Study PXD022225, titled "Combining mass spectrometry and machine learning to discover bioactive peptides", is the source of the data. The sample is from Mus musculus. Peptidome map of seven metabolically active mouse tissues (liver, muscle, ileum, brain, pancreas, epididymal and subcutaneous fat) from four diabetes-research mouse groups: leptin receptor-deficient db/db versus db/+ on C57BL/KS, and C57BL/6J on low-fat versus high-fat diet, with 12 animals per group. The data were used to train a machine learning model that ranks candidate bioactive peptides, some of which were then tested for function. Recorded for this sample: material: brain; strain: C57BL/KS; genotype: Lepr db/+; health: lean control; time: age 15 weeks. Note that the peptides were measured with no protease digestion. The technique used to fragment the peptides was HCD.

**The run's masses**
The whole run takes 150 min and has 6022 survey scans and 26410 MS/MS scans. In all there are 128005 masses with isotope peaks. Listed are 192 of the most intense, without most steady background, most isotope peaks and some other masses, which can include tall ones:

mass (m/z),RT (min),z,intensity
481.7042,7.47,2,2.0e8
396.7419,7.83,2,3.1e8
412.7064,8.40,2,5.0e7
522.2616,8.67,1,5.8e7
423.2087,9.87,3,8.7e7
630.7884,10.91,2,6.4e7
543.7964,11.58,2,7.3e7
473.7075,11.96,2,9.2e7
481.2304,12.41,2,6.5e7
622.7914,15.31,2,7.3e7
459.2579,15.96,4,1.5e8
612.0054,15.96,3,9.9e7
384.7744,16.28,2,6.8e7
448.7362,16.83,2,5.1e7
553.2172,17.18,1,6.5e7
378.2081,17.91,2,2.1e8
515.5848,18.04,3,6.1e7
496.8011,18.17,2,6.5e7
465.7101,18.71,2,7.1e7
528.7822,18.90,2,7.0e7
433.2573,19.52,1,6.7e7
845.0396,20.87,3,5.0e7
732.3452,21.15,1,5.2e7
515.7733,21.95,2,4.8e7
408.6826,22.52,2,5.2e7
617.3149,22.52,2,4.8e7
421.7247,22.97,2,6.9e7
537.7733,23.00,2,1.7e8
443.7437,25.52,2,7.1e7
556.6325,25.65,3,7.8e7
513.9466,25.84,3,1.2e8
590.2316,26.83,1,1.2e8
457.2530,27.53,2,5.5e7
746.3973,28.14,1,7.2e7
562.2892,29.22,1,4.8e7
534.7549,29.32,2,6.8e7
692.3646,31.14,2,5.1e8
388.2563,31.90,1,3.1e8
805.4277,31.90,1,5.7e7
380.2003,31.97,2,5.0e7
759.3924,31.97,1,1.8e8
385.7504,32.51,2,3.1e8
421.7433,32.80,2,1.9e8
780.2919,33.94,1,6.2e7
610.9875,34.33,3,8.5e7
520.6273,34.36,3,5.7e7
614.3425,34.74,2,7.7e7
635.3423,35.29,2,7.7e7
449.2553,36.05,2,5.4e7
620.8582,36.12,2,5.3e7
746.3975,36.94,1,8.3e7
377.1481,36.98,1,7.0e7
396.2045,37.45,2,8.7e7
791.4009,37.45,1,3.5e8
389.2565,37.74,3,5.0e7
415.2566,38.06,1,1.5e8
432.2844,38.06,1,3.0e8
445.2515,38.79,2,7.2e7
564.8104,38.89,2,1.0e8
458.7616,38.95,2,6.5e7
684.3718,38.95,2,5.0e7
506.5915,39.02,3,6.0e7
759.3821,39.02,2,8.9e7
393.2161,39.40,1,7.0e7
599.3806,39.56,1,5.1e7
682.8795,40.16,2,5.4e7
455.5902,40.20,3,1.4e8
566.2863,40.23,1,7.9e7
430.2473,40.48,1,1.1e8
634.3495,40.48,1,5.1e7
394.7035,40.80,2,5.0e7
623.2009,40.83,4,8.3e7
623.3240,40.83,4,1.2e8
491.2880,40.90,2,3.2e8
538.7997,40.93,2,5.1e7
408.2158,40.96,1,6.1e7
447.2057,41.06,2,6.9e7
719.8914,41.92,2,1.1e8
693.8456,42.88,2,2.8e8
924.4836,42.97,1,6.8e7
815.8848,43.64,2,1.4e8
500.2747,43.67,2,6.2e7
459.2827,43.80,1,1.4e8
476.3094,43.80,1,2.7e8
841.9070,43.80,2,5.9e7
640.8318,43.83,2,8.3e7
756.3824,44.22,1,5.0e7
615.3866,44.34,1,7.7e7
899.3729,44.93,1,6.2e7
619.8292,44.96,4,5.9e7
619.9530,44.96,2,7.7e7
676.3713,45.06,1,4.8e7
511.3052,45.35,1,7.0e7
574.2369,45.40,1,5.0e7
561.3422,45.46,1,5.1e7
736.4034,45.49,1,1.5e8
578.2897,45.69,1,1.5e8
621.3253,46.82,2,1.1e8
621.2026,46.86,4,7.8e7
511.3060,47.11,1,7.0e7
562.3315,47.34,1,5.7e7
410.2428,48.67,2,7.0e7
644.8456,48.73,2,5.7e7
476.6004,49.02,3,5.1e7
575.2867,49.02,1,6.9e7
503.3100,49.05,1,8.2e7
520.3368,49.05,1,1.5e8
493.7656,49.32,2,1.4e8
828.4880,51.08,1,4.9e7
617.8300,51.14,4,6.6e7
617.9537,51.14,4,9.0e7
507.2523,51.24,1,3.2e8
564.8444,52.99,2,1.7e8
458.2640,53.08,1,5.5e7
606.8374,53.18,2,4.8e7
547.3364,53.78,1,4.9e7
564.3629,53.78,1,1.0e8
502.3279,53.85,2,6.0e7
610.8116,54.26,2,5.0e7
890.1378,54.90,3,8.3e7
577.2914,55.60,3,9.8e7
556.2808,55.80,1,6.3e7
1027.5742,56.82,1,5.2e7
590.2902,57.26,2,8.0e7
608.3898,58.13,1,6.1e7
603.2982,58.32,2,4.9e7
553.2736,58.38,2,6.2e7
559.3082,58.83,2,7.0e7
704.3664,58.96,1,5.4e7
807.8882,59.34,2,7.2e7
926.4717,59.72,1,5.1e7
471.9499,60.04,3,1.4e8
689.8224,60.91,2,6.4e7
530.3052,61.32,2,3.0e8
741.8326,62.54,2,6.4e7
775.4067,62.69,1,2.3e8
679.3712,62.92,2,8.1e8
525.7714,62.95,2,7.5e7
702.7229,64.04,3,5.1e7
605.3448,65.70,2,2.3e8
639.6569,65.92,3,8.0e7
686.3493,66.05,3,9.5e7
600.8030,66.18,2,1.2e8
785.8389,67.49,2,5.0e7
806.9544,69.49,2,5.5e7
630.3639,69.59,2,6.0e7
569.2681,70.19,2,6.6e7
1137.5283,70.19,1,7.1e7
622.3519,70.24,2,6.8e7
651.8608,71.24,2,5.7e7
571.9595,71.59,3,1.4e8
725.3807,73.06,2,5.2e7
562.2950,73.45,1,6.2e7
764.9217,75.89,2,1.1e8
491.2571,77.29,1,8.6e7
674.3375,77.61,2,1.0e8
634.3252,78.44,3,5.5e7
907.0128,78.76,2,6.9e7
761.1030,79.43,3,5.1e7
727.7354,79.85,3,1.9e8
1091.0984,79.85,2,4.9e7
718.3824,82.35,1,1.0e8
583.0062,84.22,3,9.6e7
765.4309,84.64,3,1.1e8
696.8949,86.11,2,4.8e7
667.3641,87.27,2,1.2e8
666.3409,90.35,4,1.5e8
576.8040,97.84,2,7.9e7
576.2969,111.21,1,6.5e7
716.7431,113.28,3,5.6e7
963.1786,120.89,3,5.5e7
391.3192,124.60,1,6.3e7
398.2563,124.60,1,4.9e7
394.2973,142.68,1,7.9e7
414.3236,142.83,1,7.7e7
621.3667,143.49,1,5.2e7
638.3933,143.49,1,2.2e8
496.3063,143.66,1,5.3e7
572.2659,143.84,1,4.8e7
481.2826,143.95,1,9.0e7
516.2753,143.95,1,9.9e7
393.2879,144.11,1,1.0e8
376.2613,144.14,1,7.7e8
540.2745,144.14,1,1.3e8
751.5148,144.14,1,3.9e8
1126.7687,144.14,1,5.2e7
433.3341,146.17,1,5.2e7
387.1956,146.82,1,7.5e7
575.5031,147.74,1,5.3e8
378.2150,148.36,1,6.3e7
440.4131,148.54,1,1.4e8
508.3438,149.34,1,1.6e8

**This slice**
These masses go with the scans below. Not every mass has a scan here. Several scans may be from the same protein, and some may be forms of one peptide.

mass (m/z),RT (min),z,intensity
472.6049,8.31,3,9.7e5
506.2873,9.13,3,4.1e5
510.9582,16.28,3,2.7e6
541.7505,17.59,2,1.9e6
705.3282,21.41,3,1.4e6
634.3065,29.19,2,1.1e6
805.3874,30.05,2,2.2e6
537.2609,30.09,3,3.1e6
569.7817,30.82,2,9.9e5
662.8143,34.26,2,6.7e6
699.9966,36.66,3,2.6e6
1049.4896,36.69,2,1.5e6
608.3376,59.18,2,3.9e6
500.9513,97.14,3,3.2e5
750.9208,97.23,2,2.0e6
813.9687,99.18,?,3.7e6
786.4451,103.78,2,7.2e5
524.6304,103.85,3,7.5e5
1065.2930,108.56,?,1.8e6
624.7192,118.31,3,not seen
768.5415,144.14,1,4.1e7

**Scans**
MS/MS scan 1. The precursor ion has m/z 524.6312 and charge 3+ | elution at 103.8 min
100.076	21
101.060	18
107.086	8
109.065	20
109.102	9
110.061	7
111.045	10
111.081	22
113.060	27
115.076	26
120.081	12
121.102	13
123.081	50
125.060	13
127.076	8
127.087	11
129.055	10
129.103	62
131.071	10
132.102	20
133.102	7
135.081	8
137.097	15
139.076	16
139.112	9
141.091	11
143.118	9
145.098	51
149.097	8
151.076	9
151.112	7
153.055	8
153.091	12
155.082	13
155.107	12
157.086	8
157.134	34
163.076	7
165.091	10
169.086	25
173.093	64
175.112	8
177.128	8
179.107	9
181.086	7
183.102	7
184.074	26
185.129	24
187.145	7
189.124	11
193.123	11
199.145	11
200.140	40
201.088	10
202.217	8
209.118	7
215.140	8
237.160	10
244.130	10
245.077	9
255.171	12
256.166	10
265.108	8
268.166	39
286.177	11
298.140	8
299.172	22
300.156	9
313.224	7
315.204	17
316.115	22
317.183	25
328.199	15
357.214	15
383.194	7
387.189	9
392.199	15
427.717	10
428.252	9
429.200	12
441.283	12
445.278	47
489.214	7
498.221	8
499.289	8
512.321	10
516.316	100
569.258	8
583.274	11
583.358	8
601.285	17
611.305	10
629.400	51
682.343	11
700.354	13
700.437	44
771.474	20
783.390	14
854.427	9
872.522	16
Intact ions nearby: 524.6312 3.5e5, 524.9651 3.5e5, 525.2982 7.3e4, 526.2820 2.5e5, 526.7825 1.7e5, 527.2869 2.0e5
Explained peaks: {"y1 +L": 132.102, "y2 +G": 189.124, "y3 +Q": 317.183, "y4 +K": 445.278, "y5 +A": 516.316, "y6 +L": 629.400, "y6^2": 315.204, "y7 +A": 700.437, "y8 +A": 771.474, "y9 +T": 872.522, "b2 +AT": 173.093, "b3 +L": 286.177, "b4 +A": 357.214, "b6 +ED": 601.285, "b7 +V": 700.354, "y3-H2O": 299.172, "y3-NH3": 300.156, "y4-NH3": 428.252, "y5-NH3": 499.289, "b2-H2O": 155.082, "b3-H2O": 268.166, "b6-H2O": 583.274, "b7-H2O": 682.343, "b8-H2O": 783.390, "b9-H2O": 854.427, "a2": 145.098, "TAA internal": 244.130, "AAL internal": 256.166, "LAK internal": 313.224, "AED internal": 316.115, "AKQ internal": 328.199, "DVTA internal": 387.189, "LAED internal": 429.200, "LAKQ internal": 441.283}
Candidate: ATLAEDVTAALAKQGL
ID confidence: very high

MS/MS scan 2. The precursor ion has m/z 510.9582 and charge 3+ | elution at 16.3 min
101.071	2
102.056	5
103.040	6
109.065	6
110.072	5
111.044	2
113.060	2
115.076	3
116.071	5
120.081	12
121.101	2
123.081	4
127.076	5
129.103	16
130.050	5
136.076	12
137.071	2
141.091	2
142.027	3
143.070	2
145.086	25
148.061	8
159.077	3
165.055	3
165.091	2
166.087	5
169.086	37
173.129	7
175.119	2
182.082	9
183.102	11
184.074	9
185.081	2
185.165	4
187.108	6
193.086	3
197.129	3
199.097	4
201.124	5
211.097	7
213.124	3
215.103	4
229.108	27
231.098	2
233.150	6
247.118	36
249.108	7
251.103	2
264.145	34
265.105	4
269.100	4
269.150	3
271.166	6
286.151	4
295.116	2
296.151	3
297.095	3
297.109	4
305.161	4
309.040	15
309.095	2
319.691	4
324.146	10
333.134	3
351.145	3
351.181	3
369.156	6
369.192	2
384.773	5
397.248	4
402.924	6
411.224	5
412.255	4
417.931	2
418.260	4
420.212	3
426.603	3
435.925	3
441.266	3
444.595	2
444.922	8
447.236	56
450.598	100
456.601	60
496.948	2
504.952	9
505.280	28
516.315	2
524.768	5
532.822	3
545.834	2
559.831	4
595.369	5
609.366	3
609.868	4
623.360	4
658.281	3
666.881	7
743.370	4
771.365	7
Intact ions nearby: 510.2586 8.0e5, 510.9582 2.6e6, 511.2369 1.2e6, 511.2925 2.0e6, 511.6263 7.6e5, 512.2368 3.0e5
Explained peaks: none
Candidate: none found

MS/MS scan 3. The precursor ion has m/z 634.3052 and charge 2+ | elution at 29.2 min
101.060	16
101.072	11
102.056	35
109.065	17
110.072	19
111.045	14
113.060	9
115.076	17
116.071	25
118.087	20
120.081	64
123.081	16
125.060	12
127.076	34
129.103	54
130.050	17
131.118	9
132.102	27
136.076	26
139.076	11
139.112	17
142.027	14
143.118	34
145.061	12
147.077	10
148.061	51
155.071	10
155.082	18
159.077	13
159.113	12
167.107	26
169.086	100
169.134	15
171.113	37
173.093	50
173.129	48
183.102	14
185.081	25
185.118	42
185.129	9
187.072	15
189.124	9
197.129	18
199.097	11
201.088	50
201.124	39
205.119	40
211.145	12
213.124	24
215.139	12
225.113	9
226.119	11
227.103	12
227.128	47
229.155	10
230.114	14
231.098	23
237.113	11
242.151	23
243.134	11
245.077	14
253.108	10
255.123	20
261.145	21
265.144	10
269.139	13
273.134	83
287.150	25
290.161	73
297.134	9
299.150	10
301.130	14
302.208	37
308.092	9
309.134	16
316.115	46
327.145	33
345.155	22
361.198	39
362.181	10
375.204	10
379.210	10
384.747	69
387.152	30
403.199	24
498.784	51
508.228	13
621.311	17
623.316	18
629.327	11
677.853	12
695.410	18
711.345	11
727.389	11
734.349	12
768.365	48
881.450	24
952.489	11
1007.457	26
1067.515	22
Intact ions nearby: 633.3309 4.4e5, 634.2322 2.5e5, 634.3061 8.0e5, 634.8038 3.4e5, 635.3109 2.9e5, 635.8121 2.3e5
Explained peaks: {"y1 +E": 148.061, "y2 +L": 261.145, "y7": 711.345, "y8 +G": 768.365, "y9 +L": 881.450, "y10 +A": 952.489, "y11 +D": 1067.515, "b2 +AE": 201.088, "b3 +D": 316.115, "b4 +A": 387.152, "b11": 1007.457, "y1-H2O": 130.050, "y2-H2O": 243.134, "a2": 173.093, "immonium Q": 101.072, "immonium E": 102.056, "immonium H": 110.072}
Candidate: AEDALGGHQGALE
ID confidence: very high

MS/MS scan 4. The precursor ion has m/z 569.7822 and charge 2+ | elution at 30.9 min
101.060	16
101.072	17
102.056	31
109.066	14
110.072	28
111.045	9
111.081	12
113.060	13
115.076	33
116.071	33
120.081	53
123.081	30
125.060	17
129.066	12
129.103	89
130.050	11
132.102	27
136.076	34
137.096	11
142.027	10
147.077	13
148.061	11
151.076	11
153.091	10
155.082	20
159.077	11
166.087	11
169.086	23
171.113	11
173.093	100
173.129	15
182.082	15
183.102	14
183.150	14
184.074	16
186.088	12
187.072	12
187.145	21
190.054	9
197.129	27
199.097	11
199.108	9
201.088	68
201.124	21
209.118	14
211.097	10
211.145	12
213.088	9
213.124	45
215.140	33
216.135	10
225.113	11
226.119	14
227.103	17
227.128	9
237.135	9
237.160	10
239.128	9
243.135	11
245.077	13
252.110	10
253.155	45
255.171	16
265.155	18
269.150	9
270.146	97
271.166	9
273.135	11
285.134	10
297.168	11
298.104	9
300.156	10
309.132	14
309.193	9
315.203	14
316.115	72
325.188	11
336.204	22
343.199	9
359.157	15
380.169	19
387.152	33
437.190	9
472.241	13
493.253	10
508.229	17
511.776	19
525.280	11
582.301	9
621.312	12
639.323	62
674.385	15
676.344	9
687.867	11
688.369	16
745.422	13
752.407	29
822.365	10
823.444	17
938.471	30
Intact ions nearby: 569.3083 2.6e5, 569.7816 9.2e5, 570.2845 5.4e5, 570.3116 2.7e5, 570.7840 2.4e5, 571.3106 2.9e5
Against scan 3, the neutral mass is about 129.05 Da lighter. Recurring here: scan 3's b2, b3 and b4. Shifted by that mass: that scan's y2 to 132.102 (y1 here), y7 to 582.301 (y6 here), y8 to 639.323 (y7 here), y9 to 752.407 (y8 here), y10 to 823.444 (y9 here).
Explained peaks: {"y1 +L": 132.102, "y5": 525.280, "y6 +G": 582.301, "y7 +G": 639.323, "y8 +L": 752.407, "y9 +A": 823.444, "y10 +D": 938.471, "b2 +AE": 201.088, "b3 +D": 316.115, "b4 +A": 387.152, "b3-H2O": 298.104, "a2": 173.093, "a4": 359.157, "GGH internal": 252.110, "DAL internal": 300.156, "GGHQ internal": 380.169, "immonium Q": 101.072, "immonium E": 102.056, "immonium H": 110.072}
Candidate: AEDALGGHQGAL
ID confidence: very high

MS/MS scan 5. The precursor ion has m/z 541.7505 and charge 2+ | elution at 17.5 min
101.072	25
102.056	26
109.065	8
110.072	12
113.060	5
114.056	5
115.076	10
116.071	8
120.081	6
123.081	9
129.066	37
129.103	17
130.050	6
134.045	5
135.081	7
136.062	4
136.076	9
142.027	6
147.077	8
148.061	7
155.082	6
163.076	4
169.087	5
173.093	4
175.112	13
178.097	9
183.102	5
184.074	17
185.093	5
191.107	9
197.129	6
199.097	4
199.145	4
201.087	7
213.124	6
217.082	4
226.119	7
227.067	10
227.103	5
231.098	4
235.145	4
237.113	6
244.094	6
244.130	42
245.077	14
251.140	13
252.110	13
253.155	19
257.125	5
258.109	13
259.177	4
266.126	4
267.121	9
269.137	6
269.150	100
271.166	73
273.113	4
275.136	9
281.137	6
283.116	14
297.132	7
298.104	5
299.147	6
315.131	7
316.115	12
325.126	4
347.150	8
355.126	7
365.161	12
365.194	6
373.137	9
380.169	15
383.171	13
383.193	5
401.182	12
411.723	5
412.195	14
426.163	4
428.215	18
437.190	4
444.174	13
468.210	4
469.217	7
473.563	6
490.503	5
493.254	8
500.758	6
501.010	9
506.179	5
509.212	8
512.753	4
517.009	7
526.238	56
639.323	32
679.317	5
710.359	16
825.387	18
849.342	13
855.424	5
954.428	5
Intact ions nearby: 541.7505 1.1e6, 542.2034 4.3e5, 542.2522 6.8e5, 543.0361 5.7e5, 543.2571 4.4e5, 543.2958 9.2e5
Explained peaks: {"y2 +GA": 147.077, "y3 +Q": 275.136, "y4 +H": 412.195, "y5 +G": 469.217, "y6 +G": 526.238, "y7 +L": 639.323, "y8 +A": 710.359, "y9 +D": 825.387, "y10 +E": 954.428, "b2 +GA": 129.066, "b3 +E": 258.109, "b4 +D": 373.137, "b5 +A": 444.174, "y3-H2O": 257.125, "y6-NH3": 509.212, "b4-H2O": 355.126, "b5-H2O": 426.163, "a2": 101.072, "GGH internal": 252.110, "AED-H2O internal": 298.104, "AED internal": 316.115, "LGGH internal": 365.194, "GGHQ internal": 380.169, "immonium E": 102.056, "immonium H": 110.072}
Candidate: GAEDALGGHQGA
ID confidence: very high

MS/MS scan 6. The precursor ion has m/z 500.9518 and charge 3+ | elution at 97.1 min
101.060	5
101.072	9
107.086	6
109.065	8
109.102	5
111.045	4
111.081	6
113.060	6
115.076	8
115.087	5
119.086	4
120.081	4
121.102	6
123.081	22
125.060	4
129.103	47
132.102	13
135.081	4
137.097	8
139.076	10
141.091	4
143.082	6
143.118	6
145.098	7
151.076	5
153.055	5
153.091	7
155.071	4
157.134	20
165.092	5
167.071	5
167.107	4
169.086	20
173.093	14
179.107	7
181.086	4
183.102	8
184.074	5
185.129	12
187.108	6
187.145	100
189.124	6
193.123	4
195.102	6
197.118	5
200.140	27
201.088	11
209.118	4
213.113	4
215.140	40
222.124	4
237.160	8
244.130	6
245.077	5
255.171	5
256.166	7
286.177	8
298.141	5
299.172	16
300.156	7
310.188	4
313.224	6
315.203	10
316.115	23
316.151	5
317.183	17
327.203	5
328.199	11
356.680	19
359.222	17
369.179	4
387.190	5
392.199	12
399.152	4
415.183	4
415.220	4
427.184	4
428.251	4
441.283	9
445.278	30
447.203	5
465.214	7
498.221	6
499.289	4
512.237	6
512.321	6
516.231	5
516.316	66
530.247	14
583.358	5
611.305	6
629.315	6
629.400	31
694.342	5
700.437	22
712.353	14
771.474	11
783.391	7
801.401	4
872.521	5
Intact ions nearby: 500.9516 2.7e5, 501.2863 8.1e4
Against scan 1, this peptide measures about 71.04 Da lighter. The peaks in common include scan 1's y3, y4, y5, y6, y6^2, y7, y8 and y9. Moved by the same mass: scan 1's b3 to 215.140 (b2 here), b4 to 286.177 (b3 here), b6 to 530.247 (b5 here), b7 to 629.315 (b6 here).
Explained peaks: {"y1 +L": 132.102, "y2 +G": 189.124, "y3 +Q": 317.183, "y4 +K": 445.278, "y5 +A": 516.316, "y6 +L": 629.400, "y6^2": 315.203, "y7 +A": 700.437, "y8 +A": 771.474, "y9 +T": 872.521, "b2 +TL": 215.140, "b3 +A": 286.177, "b4 +E": 415.220, "b5 +D": 530.247, "b6 +V": 629.315, "b8 +TA": 801.401, "y3-H2O": 299.172, "y3-NH3": 300.156, "y4-NH3": 428.251, "y5-NH3": 499.289, "b5-H2O": 512.237, "b6-H2O": 611.305, "b7-H2O": 712.353, "b8-H2O": 783.391, "a2": 187.145, "AA-CO internal": 115.087, "AA internal": 143.082, "TA-CO internal": 145.098, "LA-CO internal": 157.134, "TA internal": 173.093, "LA internal": 185.129, "AK internal": 200.140, "AE internal": 201.088, "TAA internal": 244.130, "ED internal": 245.077, "AAL internal": 256.166, "DVT-H2O internal": 298.141, "LAK internal": 313.224, "AED internal": 316.115, "DVT internal": 316.151, "AALA internal": 327.203, "AKQ internal": 328.199, "DVTA internal": 387.190, "AEDV internal": 415.183, "LAKQ internal": 441.283, "immonium Q": 101.072}
Candidate: TLAEDVTAALAKQGL
ID confidence: very high

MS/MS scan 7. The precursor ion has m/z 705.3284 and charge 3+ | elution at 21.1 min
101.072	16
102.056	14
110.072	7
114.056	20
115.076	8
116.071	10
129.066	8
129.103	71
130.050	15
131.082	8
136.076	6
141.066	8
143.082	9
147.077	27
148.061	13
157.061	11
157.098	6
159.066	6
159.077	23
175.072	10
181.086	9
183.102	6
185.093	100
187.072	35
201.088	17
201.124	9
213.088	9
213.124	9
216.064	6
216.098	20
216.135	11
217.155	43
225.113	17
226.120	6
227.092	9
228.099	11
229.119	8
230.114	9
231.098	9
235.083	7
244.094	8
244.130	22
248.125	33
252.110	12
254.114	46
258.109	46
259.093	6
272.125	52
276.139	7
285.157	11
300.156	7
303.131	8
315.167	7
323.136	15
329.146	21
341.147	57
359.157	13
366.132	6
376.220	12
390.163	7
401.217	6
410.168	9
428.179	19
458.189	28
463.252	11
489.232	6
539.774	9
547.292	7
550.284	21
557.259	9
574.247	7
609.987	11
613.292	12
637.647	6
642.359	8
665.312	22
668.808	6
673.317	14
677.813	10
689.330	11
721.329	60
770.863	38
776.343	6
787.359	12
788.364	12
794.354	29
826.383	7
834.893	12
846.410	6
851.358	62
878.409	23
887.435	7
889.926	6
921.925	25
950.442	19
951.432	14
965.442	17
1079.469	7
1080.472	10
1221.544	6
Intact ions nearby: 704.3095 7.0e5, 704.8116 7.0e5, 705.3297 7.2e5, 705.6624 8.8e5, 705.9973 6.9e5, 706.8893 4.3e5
Explained peaks: {"y1 +Q": 147.077, "y2 +T": 248.125, "y3 +K": 376.220, "y4 +S": 463.252, "y5 +S": 550.284, "y6 +D": 665.312, "y7 +E": 794.354, "y9 +GV": 950.442, "y10^2 +K": 539.774, "y11^2 +M[+15.9949]": 613.292, "y12^2 +E": 677.813, "y13^2 +S": 721.329, "y14^2 +V": 770.863, "y15^2 +Q": 834.893, "y16^2 +S": 878.409, "y17^2 +S": 921.925, "y18^2 +S": 965.442, "b1 +[+42.0106]-A": 114.056, "b2 +A": 185.093, "b3 +S": 272.125, "b4 +S": 359.157, "b6 +SQ": 574.247, "b7 +V": 673.317, "b12": 1221.544, "y1-H2O": 129.066, "y1-NH3": 130.050, "y2-H2O": 230.114, "y2-NH3": 231.098, "y7-H2O": 776.343, "y12-H2O^2": 668.808, "y13-CH4SO^2": 689.330, "y15-NH3^2": 826.383, "y16-CH4SO^2": 846.410, "y17-CH4SO^2": 889.926, "b3-H2O": 254.114, "b4-H2O": 341.147, "b5-H2O": 428.179, "a2": 157.098, "a3": 244.130, "AS-CO internal": 131.082, "AS-H2O internal": 141.066, "SS-H2O internal": 157.061, "AS internal": 159.077, "SS internal": 175.072, "VE-CO internal": 201.124, "SQ internal": 216.098, "SK internal": 216.135, "VE internal": 229.119, "M[+15.9949]K internal": 276.139, "SSQ internal": 303.131, "SQV internal": 315.167, "SSSQ internal": 390.163, "immonium Q": 101.072, "immonium E": 102.056}
Candidate: [+42.0106]-AASSSQVSEM[+15.9949]KGVEDSSKTQ
ID confidence: very high
Further peaks fit a co-eluting peptide: DAAAEVPSRDTM[+15.9949]E/2 at m/z 704.31, with y1 148.061, b2 187.072, b3 258.109, b4 329.146, b5 458.189, b6 557.259, y7 851.358, y9 1079.469

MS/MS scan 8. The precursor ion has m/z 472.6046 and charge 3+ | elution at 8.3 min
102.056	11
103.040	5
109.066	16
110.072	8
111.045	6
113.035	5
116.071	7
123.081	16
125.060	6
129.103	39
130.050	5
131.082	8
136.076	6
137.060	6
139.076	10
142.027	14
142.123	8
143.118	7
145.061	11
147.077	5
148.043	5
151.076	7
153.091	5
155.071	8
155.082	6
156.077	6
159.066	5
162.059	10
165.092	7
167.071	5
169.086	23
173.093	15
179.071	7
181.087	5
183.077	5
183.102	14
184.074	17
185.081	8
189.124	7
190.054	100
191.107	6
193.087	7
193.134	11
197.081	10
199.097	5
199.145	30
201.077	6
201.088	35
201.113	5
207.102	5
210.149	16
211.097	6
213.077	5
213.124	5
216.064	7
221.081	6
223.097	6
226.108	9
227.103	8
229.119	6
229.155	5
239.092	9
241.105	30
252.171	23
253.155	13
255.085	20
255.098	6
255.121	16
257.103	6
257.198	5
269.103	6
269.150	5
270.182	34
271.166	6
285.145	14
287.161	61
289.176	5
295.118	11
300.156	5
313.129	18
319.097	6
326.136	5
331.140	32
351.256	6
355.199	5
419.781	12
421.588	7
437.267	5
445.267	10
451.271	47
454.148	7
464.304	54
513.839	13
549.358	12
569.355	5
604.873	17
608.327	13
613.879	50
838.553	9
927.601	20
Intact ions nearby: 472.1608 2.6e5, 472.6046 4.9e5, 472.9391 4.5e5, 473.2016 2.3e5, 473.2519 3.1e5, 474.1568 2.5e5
Explained peaks: {"y2 +VA": 189.124, "y6^2": 351.256, "y8 +PE": 927.601, "y8^2": 464.304, "y9^2 +V": 513.839, "y10^2 +A": 549.358, "y11^2 +E": 613.879, "b1 +[+42.0106]-M[+15.9949]": 190.054, "b2 +E": 319.097, "y11-H2O^2": 604.873, "b2-CH4SO": 255.098, "b3-CH4SO": 326.136, "a1": 162.059, "p-CH4SO^3": 451.271, "EAV internal": 300.156, "PEK internal": 355.199, "immonium E": 102.056}
Candidate: [+42.0106]-M[+15.9949]EAVPEKKKKVA
ID confidence: very high

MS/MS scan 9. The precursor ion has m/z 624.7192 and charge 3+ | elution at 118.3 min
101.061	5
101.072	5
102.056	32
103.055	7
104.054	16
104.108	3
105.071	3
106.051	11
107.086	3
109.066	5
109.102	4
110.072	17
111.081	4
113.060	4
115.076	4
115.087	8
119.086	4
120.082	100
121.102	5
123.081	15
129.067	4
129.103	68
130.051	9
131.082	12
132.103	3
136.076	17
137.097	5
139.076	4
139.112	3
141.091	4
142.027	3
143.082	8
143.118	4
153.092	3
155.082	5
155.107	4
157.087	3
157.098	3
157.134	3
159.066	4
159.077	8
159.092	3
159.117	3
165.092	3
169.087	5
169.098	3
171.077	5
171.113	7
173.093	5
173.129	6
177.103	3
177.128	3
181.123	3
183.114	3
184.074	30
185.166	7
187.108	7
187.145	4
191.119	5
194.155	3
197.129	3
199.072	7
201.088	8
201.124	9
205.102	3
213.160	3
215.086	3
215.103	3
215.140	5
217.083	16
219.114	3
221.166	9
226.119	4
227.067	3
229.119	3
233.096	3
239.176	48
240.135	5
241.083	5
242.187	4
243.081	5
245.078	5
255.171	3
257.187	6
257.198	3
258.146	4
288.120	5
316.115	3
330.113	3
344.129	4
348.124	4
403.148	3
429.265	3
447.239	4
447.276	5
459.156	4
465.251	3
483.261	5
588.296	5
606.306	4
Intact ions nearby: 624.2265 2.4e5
Explained peaks: none
Candidate: not identified

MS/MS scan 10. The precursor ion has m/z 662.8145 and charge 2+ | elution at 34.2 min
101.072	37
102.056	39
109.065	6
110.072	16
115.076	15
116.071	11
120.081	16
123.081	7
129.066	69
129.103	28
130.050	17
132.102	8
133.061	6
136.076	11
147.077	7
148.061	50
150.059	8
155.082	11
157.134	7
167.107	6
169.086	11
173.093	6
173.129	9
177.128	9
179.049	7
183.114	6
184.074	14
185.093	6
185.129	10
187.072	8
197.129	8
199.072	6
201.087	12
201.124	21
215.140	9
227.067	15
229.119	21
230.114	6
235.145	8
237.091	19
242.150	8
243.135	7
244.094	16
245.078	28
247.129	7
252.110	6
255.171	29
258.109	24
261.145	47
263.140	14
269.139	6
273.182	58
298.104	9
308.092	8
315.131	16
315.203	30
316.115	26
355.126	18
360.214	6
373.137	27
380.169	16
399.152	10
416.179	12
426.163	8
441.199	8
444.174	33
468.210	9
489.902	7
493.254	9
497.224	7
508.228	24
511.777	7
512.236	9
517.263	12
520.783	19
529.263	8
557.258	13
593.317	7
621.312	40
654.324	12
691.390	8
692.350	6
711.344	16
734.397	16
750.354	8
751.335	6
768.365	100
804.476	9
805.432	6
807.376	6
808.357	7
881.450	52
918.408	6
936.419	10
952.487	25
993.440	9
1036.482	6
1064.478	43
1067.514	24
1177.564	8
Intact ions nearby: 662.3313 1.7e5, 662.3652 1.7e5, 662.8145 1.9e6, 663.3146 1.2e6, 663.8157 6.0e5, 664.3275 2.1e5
Against scan 3, the neutral mass is about 57.02 Da heavier. Shared peaks include scan 3's y1, y2, y7, y8, y9, y10 and y11. Shifted by that mass: scan 3's b2 to 258.109 (b3 here), b3 to 373.137 (b4 here), b4 to 444.174 (b5 here), b11 to 1064.478 (b12 here).
Explained peaks: {"y1 +E": 148.061, "y2 +L": 261.145, "y5 +QGA": 517.263, "y6 +H": 654.324, "y7 +G": 711.344, "y8 +G": 768.365, "y9 +L": 881.450, "y10 +A": 952.487, "y11 +D": 1067.514, "b2 +GA": 129.066, "b3 +E": 258.109, "b4 +D": 373.137, "b5 +A": 444.174, "b6 +L": 557.258, "b9 +GGH": 808.357, "b10 +Q": 936.419, "b11 +G": 993.440, "b11^2": 497.224, "b12 +A": 1064.478, "b13 +L": 1177.564, "y1-H2O": 130.050, "y2-H2O": 243.135, "y8-H2O": 750.354, "y8-NH3": 751.335, "b4-H2O": 355.126, "b5-H2O": 426.163, "b10-H2O": 918.408, "a2": 101.072, "a3": 230.114, "a5": 416.179, "a6": 529.263, "a12": 1036.482, "AL-CO internal": 157.134, "AE-CO internal": 173.093, "AL internal": 185.129, "DA internal": 187.072, "AE internal": 201.087, "ED-H2O internal": 227.067, "ALG internal": 242.150, "ED internal": 245.078, "GGH internal": 252.110, "AED-H2O internal": 298.104, "AED internal": 316.115, "GGHQ internal": 380.169, "immonium E": 102.056, "immonium H": 110.072}
Candidate: GAEDALGGHQGALE
ID confidence: very high

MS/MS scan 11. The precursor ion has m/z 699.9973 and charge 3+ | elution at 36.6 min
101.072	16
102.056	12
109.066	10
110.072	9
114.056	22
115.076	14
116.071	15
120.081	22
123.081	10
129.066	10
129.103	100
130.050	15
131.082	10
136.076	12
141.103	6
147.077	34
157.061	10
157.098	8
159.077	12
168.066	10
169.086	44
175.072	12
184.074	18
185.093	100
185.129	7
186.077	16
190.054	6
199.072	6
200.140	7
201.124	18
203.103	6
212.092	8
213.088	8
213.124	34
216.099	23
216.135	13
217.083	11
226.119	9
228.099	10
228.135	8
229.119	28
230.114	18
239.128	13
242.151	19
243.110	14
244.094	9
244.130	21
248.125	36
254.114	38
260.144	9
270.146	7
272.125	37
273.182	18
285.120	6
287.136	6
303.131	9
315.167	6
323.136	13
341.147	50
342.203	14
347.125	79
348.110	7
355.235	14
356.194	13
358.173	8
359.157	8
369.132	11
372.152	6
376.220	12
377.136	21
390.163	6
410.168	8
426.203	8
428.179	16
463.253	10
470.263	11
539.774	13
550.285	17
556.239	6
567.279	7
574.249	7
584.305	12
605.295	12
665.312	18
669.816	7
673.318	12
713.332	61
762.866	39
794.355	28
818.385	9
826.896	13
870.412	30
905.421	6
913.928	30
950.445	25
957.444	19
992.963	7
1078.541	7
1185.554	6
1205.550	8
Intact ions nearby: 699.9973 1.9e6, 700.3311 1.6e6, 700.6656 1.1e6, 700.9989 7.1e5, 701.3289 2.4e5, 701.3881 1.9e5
Against scan 7, this peptide measures about 15.99 Da lighter. The peaks in common include scan 7's y2, y3, y4, y5, y6, y7, y9 and y10^2. Moved by the same mass, divided by the ion's charge: scan 7's b12 to 1205.550, y11^2 to 605.295, y12^2 to 669.816, y13^2 to 713.332, y14^2 to 762.866.
Explained peaks: {"y1 +Q": 147.077, "y2 +T": 248.125, "y3 +K": 376.220, "y4 +S": 463.253, "y5 +S": 550.285, "y6 +D": 665.312, "y7 +E": 794.355, "y9 +GV": 950.445, "y10 +K": 1078.541, "y10^2": 539.774, "y11^2 +M": 605.295, "y12^2 +E": 669.816, "y13^2 +S": 713.332, "y14^2 +V": 762.866, "y15^2 +Q": 826.896, "y16^2 +S": 870.412, "y17^2 +S": 913.928, "y18^2 +S": 957.444, "y19^2 +A": 992.963, "b1 +[+42.0106]-A": 114.056, "b2 +A": 185.093, "b3 +S": 272.125, "b4 +S": 359.157, "b6 +SQ": 574.249, "b7 +V": 673.318, "b12": 1205.550, "y1-H2O": 129.066, "y1-NH3": 130.050, "y2-H2O": 230.114, "y15-NH3^2": 818.385, "y17-NH3^2": 905.421, "b3-H2O": 254.114, "b4-H2O": 341.147, "b5-H2O": 428.179, "b6-H2O": 556.239, "a2": 157.098, "a3": 244.130, "AS-CO internal": 131.082, "SS-H2O internal": 157.061, "AS internal": 159.077, "SS internal": 175.072, "SE-H2O internal": 199.072, "QV-CO internal": 200.140, "VE-CO internal": 201.124, "SQ internal": 216.099, "SK internal": 216.135, "SE internal": 217.083, "QV internal": 228.135, "VE internal": 229.119, "MK internal": 260.144, "SSQ-H2O internal": 285.120, "SSQ internal": 303.131, "SQV internal": 315.167, "SSSQ internal": 390.163, "immonium Q": 101.072, "immonium E": 102.056}
Candidate: [+42.0106]-AASSSQVSEMKGVEDSSKTQ
ID confidence: very high

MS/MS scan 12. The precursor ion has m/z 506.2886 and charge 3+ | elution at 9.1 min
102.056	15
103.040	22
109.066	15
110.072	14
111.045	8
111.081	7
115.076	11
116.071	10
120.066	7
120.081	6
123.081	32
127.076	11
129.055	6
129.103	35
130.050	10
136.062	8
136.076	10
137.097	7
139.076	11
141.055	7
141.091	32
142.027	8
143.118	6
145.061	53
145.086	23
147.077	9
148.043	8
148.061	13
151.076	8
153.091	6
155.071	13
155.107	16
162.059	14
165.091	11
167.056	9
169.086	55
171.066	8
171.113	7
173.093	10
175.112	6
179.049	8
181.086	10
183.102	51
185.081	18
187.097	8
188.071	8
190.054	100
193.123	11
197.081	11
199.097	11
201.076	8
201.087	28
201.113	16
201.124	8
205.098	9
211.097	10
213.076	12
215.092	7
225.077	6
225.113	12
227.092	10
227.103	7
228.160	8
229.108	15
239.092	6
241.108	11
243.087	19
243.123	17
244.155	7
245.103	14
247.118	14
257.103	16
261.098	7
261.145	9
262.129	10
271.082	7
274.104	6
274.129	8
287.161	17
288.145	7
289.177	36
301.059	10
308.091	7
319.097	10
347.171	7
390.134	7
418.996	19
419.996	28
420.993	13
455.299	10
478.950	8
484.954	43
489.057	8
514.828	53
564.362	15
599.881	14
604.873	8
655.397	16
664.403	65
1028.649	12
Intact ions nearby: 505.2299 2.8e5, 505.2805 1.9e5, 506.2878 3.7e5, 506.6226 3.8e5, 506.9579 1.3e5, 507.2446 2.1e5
Against scan 8, the neutral mass is about 101.05 Da heavier. Recurring here: that scan's b1 and b2. Shifted by that mass, divided by the ion's charge: scan 8's y8 to 1028.649 (y9 here), y8^2 to 514.828 (y9^2 here), y9^2 to 564.362 (y10^2 here), y10^2 to 599.881 (y11^2 here), y11^2 to 664.403 (y12^2 here).
Explained peaks: {"y1 +T": 120.066, "y9": 1028.649, "y9^2": 514.828, "y10^2 +V": 564.362, "y11^2 +A": 599.881, "y12^2 +E": 664.403, "b1 +[+42.0106]-M[+15.9949]": 190.054, "b2 +E": 319.097, "b3 +A": 390.134, "y1-H2O": 102.056, "y2-H2O": 173.093, "y4-NH3^2": 201.124, "y12-H2O^2": 655.397, "a1": 162.059, "p-CH4SO^3": 484.954}
Candidate: [+42.0106]-M[+15.9949]EAVPEKKKKVAT
ID confidence: high

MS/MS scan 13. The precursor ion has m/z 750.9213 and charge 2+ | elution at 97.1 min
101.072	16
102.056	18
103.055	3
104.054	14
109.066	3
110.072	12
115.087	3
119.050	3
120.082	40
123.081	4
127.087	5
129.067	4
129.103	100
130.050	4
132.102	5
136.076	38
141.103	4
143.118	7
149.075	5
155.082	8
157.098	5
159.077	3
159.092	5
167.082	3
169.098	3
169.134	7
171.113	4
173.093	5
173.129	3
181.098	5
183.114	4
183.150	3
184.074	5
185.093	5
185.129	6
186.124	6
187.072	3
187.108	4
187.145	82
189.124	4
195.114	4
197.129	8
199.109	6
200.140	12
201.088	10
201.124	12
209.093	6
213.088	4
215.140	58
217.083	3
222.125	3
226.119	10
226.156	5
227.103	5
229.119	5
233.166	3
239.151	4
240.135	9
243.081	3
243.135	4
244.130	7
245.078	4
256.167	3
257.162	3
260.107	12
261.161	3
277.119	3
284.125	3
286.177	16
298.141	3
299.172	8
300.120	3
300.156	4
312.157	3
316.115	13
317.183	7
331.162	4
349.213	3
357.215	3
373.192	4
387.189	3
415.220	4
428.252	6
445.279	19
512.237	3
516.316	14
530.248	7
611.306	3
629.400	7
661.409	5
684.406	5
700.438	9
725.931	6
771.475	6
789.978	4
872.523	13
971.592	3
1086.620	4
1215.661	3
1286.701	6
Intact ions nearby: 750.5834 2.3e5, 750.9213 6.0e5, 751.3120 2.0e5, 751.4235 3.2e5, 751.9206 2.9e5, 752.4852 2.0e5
The same neutral mass as scan 6, at another charge and at about the same time. Recurring here: scan 6's y2, y3, y4, y5, y6, y7, y8 and y9.
Explained peaks: {"y1 +L": 132.102, "y2 +G": 189.124, "y3 +Q": 317.183, "y4 +K": 445.279, "y5 +A": 516.316, "y6 +L": 629.400, "y7 +A": 700.438, "y8 +A": 771.475, "y9 +T": 872.523, "y10 +V": 971.592, "y11 +D": 1086.620, "y12 +E": 1215.661, "y13 +A": 1286.701, "b2 +TL": 215.140, "b3 +A": 286.177, "b4 +E": 415.220, "b5 +D": 530.248, "y2-H2O": 171.113, "y3-H2O": 299.172, "y3-NH3": 300.156, "y4-NH3": 428.252, "b2-H2O": 197.129, "b5-H2O": 512.237, "b6-H2O": 611.306, "a2": 187.145, "TAA-H2O internal": 226.119, "TAA internal": 244.130, "AAL internal": 256.167, "AED internal": 316.115, "TAAL internal": 357.215, "DVTA internal": 387.189, "immonium Q": 101.072, "immonium E": 102.056}
Candidate: TLAEDVTAALAKQGL
ID confidence: very high

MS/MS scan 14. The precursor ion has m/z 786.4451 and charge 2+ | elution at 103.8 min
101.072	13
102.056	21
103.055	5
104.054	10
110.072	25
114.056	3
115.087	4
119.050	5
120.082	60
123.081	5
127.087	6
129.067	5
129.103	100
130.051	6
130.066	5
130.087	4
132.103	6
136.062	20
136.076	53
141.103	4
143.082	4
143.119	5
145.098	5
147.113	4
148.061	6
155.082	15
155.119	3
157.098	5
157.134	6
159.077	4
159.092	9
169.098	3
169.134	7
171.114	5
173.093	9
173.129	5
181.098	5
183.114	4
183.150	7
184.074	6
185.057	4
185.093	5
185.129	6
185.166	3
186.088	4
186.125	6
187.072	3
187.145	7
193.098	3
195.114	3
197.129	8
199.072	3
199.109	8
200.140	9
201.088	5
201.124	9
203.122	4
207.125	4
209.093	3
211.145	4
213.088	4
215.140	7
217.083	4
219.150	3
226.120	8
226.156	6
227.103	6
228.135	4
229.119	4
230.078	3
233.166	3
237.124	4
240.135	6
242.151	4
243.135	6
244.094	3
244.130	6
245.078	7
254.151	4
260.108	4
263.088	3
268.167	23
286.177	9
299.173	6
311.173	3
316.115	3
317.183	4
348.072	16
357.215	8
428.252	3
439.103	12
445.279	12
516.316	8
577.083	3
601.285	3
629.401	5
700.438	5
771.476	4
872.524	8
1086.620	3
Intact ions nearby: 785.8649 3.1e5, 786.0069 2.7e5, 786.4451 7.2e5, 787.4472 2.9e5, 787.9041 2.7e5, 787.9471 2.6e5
The same neutral mass as scan 1, at another charge and at about the same time. The peaks in common include that scan's y1, y3, y4, y5, y6, y7, y8 and y9.
Explained peaks: {"y1 +L": 132.103, "y3 +QG": 317.183, "y4 +K": 445.279, "y5 +A": 516.316, "y6 +L": 629.401, "y7 +A": 700.438, "y8 +A": 771.476, "y9 +T": 872.524, "y11 +DV": 1086.620, "b2 +AT": 173.093, "b3 +L": 286.177, "b4 +A": 357.215, "b6 +ED": 601.285, "y2-H2O": 171.114, "y3-H2O": 299.173, "y4-NH3": 428.252, "b2-H2O": 155.082, "b3-H2O": 268.167, "a2": 145.098, "immonium Q": 101.072, "immonium E": 102.056}
Candidate: ATLAEDVTAALAKQGL
ID confidence: very high

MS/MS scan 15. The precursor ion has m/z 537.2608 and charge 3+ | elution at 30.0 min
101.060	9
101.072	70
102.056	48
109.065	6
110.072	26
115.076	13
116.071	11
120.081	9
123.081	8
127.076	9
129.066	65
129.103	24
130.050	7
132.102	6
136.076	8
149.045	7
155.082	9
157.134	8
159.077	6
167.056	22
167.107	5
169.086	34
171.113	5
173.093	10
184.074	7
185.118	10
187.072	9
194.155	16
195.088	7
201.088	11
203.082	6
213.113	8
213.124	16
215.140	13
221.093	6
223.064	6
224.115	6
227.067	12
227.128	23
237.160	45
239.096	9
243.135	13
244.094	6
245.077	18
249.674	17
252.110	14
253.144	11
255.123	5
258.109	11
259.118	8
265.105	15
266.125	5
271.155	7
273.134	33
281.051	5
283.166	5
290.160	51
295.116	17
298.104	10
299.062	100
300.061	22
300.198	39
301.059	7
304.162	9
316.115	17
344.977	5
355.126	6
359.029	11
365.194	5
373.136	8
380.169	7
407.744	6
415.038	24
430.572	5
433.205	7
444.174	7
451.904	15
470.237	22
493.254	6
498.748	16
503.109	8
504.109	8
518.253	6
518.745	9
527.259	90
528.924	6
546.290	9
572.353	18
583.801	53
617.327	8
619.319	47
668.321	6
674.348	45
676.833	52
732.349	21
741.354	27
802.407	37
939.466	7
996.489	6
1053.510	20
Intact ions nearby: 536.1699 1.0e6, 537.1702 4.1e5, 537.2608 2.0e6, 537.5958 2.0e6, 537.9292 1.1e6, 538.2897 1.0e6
Against scan 10, the neutral mass is about 285.15 Da heavier. Shared peaks include that scan's b2, b3, b4 and b5. Shifted by that mass: that scan's y1 to 433.205 (y3 here), y2 to 546.290 (y4 here), y5 to 802.407 (y7 here), y6 to 939.466 (y8 here), y7 to 996.489 (y9 here).
Explained peaks: {"y2 +RE": 304.162, "y3 +E": 433.205, "y4 +L": 546.290, "y5 +A": 617.327, "y6 +G": 674.348, "y7 +Q": 802.407, "y8 +H": 939.466, "y8^2": 470.237, "y9 +G": 996.489, "y9^2": 498.748, "y10 +G": 1053.510, "y10^2": 527.259, "y11^2 +L": 583.801, "y12^2 +A": 619.319, "y13^2 +D": 676.833, "y14^2 +E": 741.354, "b2 +GA": 129.066, "b3 +E": 258.109, "b4 +D": 373.136, "b5 +A": 444.174, "y1-H2O": 130.050, "y10-H2O^2": 518.253, "y10-NH3^2": 518.745, "y13-NH3^2": 668.321, "y14-H2O^2": 732.349, "b4-H2O": 355.126, "a2": 101.072, "DA-CO internal": 159.077, "LG internal": 171.113, "AE-CO internal": 173.093, "DA internal": 187.072, "GH internal": 195.088, "AE internal": 201.088, "LE-CO internal": 215.140, "ED-H2O internal": 227.067, "LE internal": 243.135, "ED internal": 245.077, "GGH internal": 252.110, "HQ internal": 266.125, "AED-H2O internal": 298.104, "AED internal": 316.115, "LGGH internal": 365.194, "GGHQ internal": 380.169, "immonium E": 102.056, "immonium H": 110.072}
Candidate: GAEDALGGHQGALERE
ID confidence: very high

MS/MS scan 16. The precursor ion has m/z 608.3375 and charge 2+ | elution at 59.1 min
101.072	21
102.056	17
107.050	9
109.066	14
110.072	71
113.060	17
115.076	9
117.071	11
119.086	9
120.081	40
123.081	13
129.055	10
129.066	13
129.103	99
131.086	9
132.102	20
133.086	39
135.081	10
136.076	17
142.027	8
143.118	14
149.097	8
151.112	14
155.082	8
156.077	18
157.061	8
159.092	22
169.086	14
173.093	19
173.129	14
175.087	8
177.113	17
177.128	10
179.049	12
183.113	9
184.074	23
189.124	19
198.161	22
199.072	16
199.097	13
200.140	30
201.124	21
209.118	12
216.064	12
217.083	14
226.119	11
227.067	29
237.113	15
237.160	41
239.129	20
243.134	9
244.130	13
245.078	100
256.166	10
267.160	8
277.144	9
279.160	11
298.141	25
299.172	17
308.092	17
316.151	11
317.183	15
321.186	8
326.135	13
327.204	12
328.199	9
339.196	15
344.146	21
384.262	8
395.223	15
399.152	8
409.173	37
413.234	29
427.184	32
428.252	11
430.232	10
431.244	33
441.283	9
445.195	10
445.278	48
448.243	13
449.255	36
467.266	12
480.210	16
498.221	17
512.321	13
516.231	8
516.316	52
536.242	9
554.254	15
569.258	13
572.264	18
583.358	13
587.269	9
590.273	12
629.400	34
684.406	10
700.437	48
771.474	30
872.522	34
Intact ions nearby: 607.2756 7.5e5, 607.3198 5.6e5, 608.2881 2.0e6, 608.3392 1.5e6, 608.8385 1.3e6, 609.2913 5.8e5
Relative to scan 13, this peptide measures about 285.17 Da lighter. The peaks in common include scan 13's y2, y3, y4, y5, y6, y7, y8 and y9. Shifted by that mass: that scan's b5 to 245.078 (b2 here).
Explained peaks: {"y1 +L": 132.102, "y2 +G": 189.124, "y3 +Q": 317.183, "y4 +K": 445.278, "y5 +A": 516.316, "y6 +L": 629.400, "y7 +A": 700.437, "y8 +A": 771.474, "y9 +T": 872.522, "b2 +ED": 245.078, "b3 +V": 344.146, "b4 +T": 445.195, "b5 +A": 516.231, "b6 +A": 587.269, "y3-H2O": 299.172, "y4-NH3": 428.252, "b2-H2O": 227.067, "b3-H2O": 326.135, "b4-H2O": 427.184, "b5-H2O": 498.221, "b6-H2O": 569.258, "a1": 102.056, "a2": 217.083, "a3": 316.151, "TAA-H2O internal": 226.119, "TAA internal": 244.130, "AAL internal": 256.166, "AALA internal": 327.204, "AKQ internal": 328.199, "ALAK internal": 384.262, "LAKQ internal": 441.283, "immonium Q": 101.072}
Candidate: EDVTAALAKQGL
ID confidence: very high

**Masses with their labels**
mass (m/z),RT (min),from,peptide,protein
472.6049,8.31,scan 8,[+42.0106]-M[+15.9949]EAVPEKKKKVA,Rpl7
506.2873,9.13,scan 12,[+42.0106]-M[+15.9949]EAVPEKKKKVAT,Rpl7
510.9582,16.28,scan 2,not assigned,-
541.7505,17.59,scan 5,GAEDALGGHQGA,Crh
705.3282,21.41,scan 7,[+42.0106]-AASSSQVSEM[+15.9949]KGVEDSSKTQ,Prrt2
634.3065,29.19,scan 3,AEDALGGHQGALE,Crh
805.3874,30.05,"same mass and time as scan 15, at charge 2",GAEDALGGHQGALERE,Crh
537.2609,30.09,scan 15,GAEDALGGHQGALERE,Crh
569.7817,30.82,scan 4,AEDALGGHQGAL,Crh
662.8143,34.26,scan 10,GAEDALGGHQGALE,Crh
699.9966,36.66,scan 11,[+42.0106]-AASSSQVSEMKGVEDSSKTQ,Prrt2
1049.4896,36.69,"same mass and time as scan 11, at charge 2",[+42.0106]-AASSSQVSEMKGVEDSSKTQ,Prrt2
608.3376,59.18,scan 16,EDVTAALAKQGL,Map2
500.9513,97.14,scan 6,TLAEDVTAALAKQGL,Map2
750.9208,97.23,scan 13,TLAEDVTAALAKQGL,Map2
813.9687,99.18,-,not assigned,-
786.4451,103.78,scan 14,ATLAEDVTAALAKQGL,Map2
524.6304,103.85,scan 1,ATLAEDVTAALAKQGL,Map2
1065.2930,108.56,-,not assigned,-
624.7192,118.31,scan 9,not assigned,-
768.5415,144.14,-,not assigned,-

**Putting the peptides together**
- Scans 1, 6, 13, 14 and 16: 3 peptides of Microtubule-associated protein 2 (Map2, P20357). These scans cover residues 1813-1828 of its 1828 residues.
- Scans 3, 4, 5, 10 and 15: 5 peptides of Corticoliberin (Crh, Q8CIT0). These scans cover residues 127-142 of its 187 residues.
- Scans 8 and 12: 2 peptides of Large ribosomal subunit protein uL30 (Rpl7, P14148). These scans cover residues 1-13 of its 270 residues.